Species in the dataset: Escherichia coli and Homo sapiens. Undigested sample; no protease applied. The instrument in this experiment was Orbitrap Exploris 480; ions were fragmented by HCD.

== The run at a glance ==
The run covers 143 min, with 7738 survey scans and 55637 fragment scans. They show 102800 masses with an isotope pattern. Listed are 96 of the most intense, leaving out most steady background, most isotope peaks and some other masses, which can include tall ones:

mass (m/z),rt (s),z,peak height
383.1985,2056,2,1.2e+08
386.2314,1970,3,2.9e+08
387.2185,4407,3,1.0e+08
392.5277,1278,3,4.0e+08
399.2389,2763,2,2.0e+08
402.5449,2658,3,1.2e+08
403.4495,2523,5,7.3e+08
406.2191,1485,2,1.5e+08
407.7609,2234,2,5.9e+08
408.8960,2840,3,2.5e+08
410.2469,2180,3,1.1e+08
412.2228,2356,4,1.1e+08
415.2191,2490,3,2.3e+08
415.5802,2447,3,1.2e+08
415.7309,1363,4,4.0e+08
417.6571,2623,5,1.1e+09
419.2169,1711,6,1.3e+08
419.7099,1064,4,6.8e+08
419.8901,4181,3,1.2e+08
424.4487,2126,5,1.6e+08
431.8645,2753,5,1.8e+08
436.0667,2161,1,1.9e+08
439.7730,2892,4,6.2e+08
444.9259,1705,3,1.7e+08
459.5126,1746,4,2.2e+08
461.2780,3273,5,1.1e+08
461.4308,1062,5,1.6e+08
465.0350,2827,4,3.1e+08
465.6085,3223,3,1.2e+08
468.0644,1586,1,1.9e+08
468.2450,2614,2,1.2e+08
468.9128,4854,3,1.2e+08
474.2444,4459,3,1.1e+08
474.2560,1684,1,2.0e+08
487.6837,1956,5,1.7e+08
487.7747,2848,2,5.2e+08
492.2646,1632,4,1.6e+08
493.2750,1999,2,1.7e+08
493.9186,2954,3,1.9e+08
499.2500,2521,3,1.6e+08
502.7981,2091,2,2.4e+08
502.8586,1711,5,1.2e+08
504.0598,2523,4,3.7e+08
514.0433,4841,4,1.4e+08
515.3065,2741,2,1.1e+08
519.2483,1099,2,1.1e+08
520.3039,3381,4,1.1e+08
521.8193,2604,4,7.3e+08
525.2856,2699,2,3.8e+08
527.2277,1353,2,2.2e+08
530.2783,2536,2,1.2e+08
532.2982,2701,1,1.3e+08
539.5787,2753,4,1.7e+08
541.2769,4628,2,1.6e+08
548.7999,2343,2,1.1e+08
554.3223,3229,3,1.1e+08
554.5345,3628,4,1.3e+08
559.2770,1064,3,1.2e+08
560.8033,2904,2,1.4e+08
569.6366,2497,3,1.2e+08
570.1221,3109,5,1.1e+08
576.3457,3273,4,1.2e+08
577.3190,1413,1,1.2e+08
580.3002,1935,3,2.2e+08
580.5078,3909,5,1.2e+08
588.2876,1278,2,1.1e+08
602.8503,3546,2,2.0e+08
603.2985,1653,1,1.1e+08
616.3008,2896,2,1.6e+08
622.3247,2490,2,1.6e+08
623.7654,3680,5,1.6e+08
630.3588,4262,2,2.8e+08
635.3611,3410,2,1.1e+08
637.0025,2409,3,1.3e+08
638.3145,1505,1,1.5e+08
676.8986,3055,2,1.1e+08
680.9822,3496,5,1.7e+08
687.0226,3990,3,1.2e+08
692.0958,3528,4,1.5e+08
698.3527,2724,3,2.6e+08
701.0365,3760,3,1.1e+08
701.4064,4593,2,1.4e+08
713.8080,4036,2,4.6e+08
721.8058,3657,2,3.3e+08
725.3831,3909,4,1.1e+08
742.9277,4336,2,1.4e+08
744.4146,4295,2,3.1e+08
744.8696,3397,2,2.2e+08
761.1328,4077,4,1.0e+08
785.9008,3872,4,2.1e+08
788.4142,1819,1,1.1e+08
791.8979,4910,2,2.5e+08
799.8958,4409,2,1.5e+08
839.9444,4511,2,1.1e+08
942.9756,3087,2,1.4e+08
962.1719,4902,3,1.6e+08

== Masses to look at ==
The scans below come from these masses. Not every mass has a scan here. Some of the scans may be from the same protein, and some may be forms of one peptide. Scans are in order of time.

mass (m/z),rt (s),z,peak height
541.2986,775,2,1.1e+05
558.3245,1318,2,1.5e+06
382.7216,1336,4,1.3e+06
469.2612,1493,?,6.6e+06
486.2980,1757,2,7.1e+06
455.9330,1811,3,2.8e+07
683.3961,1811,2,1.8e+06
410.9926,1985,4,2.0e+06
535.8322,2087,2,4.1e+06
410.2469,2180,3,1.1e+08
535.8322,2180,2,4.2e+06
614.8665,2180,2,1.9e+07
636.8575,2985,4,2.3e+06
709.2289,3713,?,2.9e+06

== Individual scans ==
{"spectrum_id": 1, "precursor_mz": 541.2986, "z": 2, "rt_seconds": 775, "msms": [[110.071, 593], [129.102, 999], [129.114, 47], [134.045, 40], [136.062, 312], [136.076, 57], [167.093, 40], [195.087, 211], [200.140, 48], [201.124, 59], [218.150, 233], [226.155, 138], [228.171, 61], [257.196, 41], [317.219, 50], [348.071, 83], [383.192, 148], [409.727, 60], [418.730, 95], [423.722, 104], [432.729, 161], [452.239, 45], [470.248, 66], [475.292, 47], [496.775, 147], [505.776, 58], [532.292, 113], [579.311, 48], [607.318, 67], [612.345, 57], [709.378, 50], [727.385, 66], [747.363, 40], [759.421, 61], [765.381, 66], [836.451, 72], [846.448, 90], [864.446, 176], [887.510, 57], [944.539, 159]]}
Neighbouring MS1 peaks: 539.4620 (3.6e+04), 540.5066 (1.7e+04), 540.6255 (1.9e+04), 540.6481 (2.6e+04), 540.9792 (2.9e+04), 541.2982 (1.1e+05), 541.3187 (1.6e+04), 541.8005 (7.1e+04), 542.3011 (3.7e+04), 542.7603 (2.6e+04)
Annotation: 218.150 y2 +KA, 317.219 y3 +V, 475.292 y5 +GT, 612.345 y6 +H, 759.421 y7 +F, 887.510 y8 +K, 944.539 y9 +G, 195.087 b2 +HG, 470.248 b4 +KF, 607.318 b5 +H, 765.381 b7 +GT, 383.192 b7^2, 864.446 b8 +V, 432.729 b8^2, 496.775 b9^2 +K, 200.140 y2-H2O, 201.124 y2-NH3, 452.239 b4-H2O, 747.363 b7-H2O, 846.448 b8-H2O, 423.722 b8-H2O^2, 167.093 a2, 836.451 a8, 532.292 p-H2O^2, 228.171 internal-VK, 110.071 immonium H
Possible peptides:
#1 HGKFHGTVKA, probability 99%

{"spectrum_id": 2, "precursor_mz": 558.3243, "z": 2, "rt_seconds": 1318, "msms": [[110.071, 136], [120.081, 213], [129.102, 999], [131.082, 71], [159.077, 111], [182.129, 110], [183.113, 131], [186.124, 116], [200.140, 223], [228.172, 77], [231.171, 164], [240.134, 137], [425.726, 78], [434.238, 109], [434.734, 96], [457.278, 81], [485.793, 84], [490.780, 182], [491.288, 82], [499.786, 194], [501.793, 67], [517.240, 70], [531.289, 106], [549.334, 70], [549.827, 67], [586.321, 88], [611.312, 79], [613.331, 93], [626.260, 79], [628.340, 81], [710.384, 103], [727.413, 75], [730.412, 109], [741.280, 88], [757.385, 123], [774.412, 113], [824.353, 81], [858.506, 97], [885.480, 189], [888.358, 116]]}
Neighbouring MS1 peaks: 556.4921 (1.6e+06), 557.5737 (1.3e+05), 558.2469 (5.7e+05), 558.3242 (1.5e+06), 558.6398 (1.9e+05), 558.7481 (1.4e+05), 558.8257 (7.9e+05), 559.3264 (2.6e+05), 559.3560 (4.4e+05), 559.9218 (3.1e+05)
Annotation: 231.171 y2 +LV, 730.412 y7, 858.506 y8 +K, 159.077 b2 +GT, 457.278 b5 +VKA, 586.321 b6 +E, 757.385 b8 +NG, 885.480 b9 +K, 499.786 b10^2 +L, 240.134 b3-H2O, 434.238 b9-H2O^2, 434.734 b9-NH3^2, 490.780 b10-H2O^2, 131.082 a2
Possible peptides:
#1 GTVKAENGKLV, probability 99%

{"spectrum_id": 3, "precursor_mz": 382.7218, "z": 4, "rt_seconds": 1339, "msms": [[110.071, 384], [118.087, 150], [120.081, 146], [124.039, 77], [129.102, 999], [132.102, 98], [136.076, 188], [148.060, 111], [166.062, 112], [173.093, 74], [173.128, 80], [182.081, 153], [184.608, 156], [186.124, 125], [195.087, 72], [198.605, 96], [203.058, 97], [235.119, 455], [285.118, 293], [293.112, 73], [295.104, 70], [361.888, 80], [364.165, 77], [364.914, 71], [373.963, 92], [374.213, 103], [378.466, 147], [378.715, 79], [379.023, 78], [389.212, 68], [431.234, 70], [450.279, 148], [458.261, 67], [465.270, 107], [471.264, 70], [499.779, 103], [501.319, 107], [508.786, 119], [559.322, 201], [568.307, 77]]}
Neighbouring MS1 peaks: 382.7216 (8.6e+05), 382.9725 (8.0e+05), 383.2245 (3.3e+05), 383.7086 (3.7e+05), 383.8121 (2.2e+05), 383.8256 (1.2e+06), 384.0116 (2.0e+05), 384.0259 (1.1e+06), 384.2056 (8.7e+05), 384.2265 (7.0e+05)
Annotation: 118.087 y1 +V, 499.779 b9^2, 198.605 b3-NH3^2, 378.466 p-NH3^4, 110.071 immonium H, 120.081 immonium F, 378.715 p-NH3^4 iso1
Possible peptides:
#1 KFHGTVKAENGKLV, probability 60%

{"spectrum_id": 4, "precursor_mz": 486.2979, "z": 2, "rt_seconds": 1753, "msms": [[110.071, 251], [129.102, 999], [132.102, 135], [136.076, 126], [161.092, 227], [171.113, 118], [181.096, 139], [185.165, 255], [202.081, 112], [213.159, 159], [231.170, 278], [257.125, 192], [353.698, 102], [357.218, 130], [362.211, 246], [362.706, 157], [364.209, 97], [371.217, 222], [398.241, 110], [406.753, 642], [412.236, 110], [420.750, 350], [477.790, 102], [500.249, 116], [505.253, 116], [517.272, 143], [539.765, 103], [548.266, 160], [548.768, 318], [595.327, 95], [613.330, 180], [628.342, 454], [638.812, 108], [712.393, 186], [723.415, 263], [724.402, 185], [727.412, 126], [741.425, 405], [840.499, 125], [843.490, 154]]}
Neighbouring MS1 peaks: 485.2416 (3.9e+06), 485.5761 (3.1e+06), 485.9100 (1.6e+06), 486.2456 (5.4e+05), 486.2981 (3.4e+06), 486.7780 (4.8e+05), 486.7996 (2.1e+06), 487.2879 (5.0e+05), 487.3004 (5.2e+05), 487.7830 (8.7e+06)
Annotation: 132.102 y1 +I, 231.170 y2 +V, 843.490 y8, 500.249 b5, 628.342 b6 +K, 741.425 b7 +L, 371.217 b7^2, 840.499 b8 +V, 420.750 b8^2, 213.159 y2-H2O, 723.415 b7-H2O, 724.402 b7-NH3, 362.211 b7-H2O^2, 362.706 b7-NH3^2, 412.236 b8-NH3^2, 477.790 p-NH3^2
Possible peptides:
#1 KAENGKLVI, probability 99%

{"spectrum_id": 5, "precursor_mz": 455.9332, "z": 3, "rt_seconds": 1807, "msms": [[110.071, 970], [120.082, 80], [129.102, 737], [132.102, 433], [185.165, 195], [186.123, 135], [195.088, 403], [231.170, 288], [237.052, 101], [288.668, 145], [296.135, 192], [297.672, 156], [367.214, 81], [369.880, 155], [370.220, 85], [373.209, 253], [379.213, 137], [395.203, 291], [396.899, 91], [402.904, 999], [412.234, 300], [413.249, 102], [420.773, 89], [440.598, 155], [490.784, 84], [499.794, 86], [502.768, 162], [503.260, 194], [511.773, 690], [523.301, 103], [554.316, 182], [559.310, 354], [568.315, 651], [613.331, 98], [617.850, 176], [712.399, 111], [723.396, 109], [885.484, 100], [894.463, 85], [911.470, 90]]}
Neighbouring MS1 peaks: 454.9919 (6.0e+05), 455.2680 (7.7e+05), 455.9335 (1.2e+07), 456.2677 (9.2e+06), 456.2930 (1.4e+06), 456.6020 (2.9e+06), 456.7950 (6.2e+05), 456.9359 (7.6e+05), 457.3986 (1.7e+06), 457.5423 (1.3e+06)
Against scan 4, the neutral mass is about 394.20 Da heavier. Shared peaks include scan 4's y1 and y2. Moved by the same mass, divided by the ion's charge: scan 4's b7^2 to 568.315 (b11^2 here), b8^2 to 617.850 (b12^2 here).
Annotation: 132.102 y1 +I, 231.170 y2 +V, 195.088 b2 +HG, 296.135 b3 +T, 395.203 b4 +V, 523.301 b5 +K, 297.672 b6^2 +A, 511.773 b10^2, 568.315 b11^2 +L, 617.850 b12^2 +V, 413.249 y8-H2O^2, 288.668 b6-H2O^2, 502.768 b10-H2O^2, 503.260 b10-NH3^2, 559.310 b11-H2O^2, 186.123 internal-GK, 110.071 immonium H
Possible peptides:
#1 HGTVKAENGKLVI, probability 99%

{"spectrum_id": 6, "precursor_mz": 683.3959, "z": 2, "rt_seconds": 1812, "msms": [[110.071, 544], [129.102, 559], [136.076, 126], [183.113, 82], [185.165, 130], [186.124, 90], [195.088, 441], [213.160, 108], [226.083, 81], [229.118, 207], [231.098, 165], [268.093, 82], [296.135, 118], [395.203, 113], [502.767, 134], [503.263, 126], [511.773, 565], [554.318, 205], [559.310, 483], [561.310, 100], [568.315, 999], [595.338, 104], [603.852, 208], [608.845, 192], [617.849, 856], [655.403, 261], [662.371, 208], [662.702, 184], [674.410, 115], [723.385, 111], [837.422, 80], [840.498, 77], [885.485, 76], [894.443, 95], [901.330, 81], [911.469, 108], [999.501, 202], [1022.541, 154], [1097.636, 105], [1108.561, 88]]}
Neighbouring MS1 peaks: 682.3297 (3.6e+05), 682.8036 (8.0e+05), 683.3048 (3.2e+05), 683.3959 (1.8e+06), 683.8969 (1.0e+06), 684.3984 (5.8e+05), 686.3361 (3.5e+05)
The same neutral mass as scan 5, in a different charge state and at about the same time. Recurring here: that scan's b2, b3, b4, b10^2, b11^2 and b12^2.
Annotation: 195.088 b2 +HG, 296.135 b3 +T, 395.203 b4 +V, 723.385 b7 +KAE, 837.422 b8 +N, 894.443 b9 +G, 1022.541 b10 +K, 511.773 b10^2, 568.315 b11^2 +L, 617.849 b12^2 +V, 213.160 y2-H2O, 502.767 b10-H2O^2, 503.263 b10-NH3^2, 559.310 b11-H2O^2, 608.845 b12-H2O^2, 186.124 internal-GK, 110.071 immonium H
Possible peptides:
#1 HGTVKAENGKLVI, probability 99%

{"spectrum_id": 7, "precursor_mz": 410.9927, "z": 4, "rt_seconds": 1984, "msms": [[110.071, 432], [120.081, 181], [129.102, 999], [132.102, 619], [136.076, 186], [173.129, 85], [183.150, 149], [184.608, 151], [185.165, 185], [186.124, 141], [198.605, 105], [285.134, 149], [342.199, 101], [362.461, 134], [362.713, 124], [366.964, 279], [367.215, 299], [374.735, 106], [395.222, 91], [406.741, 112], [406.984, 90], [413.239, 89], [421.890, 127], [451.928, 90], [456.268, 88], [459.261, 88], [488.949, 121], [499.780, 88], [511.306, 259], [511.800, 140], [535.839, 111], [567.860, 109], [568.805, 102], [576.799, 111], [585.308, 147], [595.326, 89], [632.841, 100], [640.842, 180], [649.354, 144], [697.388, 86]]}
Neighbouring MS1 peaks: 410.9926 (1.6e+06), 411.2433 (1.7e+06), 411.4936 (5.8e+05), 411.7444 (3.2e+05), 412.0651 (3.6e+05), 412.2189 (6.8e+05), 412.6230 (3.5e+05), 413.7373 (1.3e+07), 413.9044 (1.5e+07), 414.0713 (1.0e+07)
Annotation: 132.102 y1 +I, 535.839 y10^2, 499.780 b9^2, 585.308 b11^2 +NG, 649.354 b12^2 +K, 413.239 y8-H2O^2, 395.222 b3-H2O, 198.605 b3-NH3^2, 576.799 b11-NH3^2, 640.842 b12-NH3^2, 697.388 b13-NH3^2, 406.741 p-NH3^4, 110.071 immonium H, 120.081 immonium F
Possible peptides:
#1 KFHGTVKAENGKLVI, probability 90%

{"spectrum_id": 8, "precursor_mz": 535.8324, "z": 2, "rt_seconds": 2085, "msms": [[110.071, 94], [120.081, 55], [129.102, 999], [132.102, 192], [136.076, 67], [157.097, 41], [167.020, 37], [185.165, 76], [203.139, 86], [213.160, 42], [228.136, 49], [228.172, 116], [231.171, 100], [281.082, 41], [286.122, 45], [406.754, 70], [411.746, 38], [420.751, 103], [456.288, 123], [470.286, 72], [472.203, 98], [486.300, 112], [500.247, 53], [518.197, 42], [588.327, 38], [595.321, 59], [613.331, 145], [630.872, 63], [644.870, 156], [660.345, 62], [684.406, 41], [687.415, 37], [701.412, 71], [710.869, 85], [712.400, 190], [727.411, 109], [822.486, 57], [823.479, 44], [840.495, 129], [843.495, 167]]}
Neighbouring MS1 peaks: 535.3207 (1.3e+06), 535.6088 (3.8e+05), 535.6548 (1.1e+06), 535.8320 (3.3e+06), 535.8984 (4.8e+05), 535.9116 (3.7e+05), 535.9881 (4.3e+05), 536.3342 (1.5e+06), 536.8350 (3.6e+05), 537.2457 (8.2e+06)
Against scan 4, this peptide measures about 99.07 Da heavier. The peaks in common include that scan's y1, y2 and y8. Shifted by that mass, divided by the ion's charge: scan 4's b6 to 727.411 (b7 here), b7 to 840.495 (b8 here), b7^2 to 420.751 (b8^2 here), b8^2 to 470.286 (b9^2 here).
Annotation: 132.102 y1 +I, 231.171 y2 +V, 843.495 y8, 486.300 y9^2 +K, 228.172 b2 +VK, 727.411 b7, 840.495 b8 +L, 420.751 b8^2, 470.286 b9^2 +V, 213.160 y2-H2O, 822.486 b8-H2O, 411.746 b8-H2O^2
Possible peptides:
#1 VKAENGKLVI, probability 99%

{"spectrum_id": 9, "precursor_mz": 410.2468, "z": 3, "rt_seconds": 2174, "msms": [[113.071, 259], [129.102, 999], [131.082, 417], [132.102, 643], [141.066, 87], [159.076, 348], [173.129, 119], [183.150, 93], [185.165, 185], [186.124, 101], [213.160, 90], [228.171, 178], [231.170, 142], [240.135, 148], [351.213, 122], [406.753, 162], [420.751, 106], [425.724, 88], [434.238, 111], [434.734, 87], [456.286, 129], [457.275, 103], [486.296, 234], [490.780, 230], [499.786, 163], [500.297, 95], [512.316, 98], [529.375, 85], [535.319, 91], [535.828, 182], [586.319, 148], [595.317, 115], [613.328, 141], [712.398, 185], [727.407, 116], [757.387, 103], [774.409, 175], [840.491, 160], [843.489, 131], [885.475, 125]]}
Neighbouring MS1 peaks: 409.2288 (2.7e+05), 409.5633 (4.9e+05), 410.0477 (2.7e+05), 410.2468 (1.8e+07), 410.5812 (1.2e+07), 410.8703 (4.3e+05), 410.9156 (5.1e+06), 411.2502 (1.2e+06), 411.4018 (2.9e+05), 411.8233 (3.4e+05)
Against scan 2, this peptide measures about 113.08 Da heavier. Shared peaks include that scan's b2, b5, b6, b8, b9 and b10^2. Moved by the same mass: scan 2's y7 to 843.489 (y8 here).
Annotation: 132.102 y1 +I, 231.170 y2 +V, 529.375 y5 +GKL, 843.489 y8 +AEN, 486.296 y9^2 +K, 535.828 y10^2 +V, 159.076 b2 +GT, 457.275 b5 +VKA, 586.319 b6 +E, 757.387 b8 +NG, 885.475 b9 +K, 499.786 b10^2 +L, 213.160 y2-H2O, 141.066 b2-H2O, 240.135 b3-H2O, 434.238 b9-H2O^2, 434.734 b9-NH3^2, 490.780 b10-H2O^2, 131.082 a2, 186.124 internal-GK, 228.171 internal-VK
Possible peptides:
#1 GTVKAENGKLVI, probability 99%

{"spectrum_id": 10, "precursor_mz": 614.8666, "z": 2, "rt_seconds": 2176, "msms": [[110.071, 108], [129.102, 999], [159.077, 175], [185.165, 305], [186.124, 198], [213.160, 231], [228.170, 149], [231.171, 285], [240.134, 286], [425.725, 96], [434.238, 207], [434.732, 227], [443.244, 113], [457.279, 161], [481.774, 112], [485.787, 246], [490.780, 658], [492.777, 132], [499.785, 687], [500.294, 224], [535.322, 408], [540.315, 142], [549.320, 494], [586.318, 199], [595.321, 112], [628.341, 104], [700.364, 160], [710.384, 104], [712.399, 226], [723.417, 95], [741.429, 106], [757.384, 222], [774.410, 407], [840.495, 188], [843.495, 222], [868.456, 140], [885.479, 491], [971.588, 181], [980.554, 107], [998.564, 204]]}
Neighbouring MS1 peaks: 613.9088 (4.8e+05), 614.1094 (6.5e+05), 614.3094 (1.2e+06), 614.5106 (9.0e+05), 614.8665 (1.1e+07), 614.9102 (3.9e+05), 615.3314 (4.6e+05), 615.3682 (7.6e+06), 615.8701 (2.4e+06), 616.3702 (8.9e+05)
Same neutral mass as scan 9, in a different charge state and at about the same time. The peaks in common include scan 9's b2, b5, b6, b8, b9, b10^2, y2 and y8.
Annotation: 231.171 y2 +VI, 843.495 y8, 971.588 y9 +K, 159.077 b2 +GT, 457.279 b5 +VKA, 586.318 b6 +E, 700.364 b7 +N, 757.384 b8 +G, 885.479 b9 +K, 443.244 b9^2, 998.564 b10 +L, 499.785 b10^2, 549.320 b11^2 +V, 213.160 y2-H2O, 240.134 b3-H2O, 868.456 b9-NH3, 434.238 b9-H2O^2, 434.732 b9-NH3^2, 980.554 b10-H2O, 490.780 b10-H2O^2, 540.315 b11-H2O^2, 186.124 internal-GK, 228.170 internal-VK
Possible peptides:
#1 GTVKAENGKLVI, probability 99%

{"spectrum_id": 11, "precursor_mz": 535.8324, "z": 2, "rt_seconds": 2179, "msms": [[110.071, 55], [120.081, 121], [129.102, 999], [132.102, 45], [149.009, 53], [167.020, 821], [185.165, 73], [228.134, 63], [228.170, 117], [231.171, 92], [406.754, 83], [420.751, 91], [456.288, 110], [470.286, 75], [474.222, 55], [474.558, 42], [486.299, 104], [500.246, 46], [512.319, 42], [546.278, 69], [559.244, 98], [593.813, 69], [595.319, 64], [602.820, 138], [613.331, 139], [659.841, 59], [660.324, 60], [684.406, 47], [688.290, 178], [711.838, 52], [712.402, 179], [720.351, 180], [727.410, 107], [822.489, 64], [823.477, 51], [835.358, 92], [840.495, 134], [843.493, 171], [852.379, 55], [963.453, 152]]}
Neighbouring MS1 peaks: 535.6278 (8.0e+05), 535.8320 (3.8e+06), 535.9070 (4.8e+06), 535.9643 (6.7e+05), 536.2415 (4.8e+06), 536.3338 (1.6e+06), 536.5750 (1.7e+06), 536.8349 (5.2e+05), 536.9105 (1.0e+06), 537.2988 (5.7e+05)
The same precursor as scan 8, but 2 min later. Recurring here: scan 8's b7, b8, b8^2, b9^2, y1, y2, y8 and y9^2.
Annotation: 132.102 y1 +I, 231.171 y2 +V, 843.493 y8, 486.299 y9^2 +K, 228.170 b2 +VK, 727.410 b7, 840.495 b8 +L, 420.751 b8^2, 470.286 b9^2 +V, 822.489 b8-H2O
Possible peptides:
#1 VKAENGKLVI, probability 99%

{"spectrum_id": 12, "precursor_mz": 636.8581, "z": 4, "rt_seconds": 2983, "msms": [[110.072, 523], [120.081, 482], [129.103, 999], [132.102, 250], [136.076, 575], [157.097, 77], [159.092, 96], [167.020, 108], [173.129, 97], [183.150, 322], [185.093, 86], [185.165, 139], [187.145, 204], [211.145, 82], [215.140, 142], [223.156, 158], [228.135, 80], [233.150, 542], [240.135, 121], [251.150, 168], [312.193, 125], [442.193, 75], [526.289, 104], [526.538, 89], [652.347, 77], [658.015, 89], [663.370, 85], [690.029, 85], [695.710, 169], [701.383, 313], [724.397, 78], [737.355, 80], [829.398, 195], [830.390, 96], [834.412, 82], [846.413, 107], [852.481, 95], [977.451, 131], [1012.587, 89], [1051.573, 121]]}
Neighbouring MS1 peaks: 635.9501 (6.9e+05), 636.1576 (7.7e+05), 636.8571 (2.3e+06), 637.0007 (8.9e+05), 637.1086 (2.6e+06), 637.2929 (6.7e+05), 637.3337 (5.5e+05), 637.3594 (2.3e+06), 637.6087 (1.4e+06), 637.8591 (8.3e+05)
Annotation: 132.102 y1 +I, 233.150 y2 +T, 852.481 b16^2, 663.370 b19^3 +ING, 1051.573 b20^2 +N, 701.383 b20^3, 215.140 y2-H2O, 312.193 internal-PIT, 110.072 immonium H, 120.081 immonium F
Possible peptides:
#1 HGKFHGTVKAENGKLVINGNPITI, probability 60%

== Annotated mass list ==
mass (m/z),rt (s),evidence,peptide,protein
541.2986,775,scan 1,HGKFHGTVKA,GAPDH
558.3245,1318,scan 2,GTVKAENGKLV,GAPDH
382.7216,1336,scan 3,KFHGTVKAENGKLV (uncertain),"GAPDH, if the peptide is right"
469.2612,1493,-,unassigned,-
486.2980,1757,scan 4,KAENGKLVI,GAPDH
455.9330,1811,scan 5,HGTVKAENGKLVI,GAPDH
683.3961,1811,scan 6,HGTVKAENGKLVI,GAPDH
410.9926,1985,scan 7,KFHGTVKAENGKLVI,GAPDH
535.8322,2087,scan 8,VKAENGKLVI,GAPDH
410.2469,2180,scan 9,GTVKAENGKLVI,GAPDH
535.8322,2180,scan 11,VKAENGKLVI,GAPDH
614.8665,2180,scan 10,GTVKAENGKLVI,GAPDH
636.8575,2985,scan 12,HGKFHGTVKAENGKLVINGNPITI (uncertain),"GAPDH, if the peptide is right"
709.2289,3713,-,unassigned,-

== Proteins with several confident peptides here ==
- Scans 1, 2, 4, 5, 6, 7, 8, 9, 10 and 11: 7 peptides of Glyceraldehyde-3-phosphate dehydrogenase (GAPDH, P04406). These scans cover residues 53-69 of its 335 residues. Scans 3 and 12 may belong here too.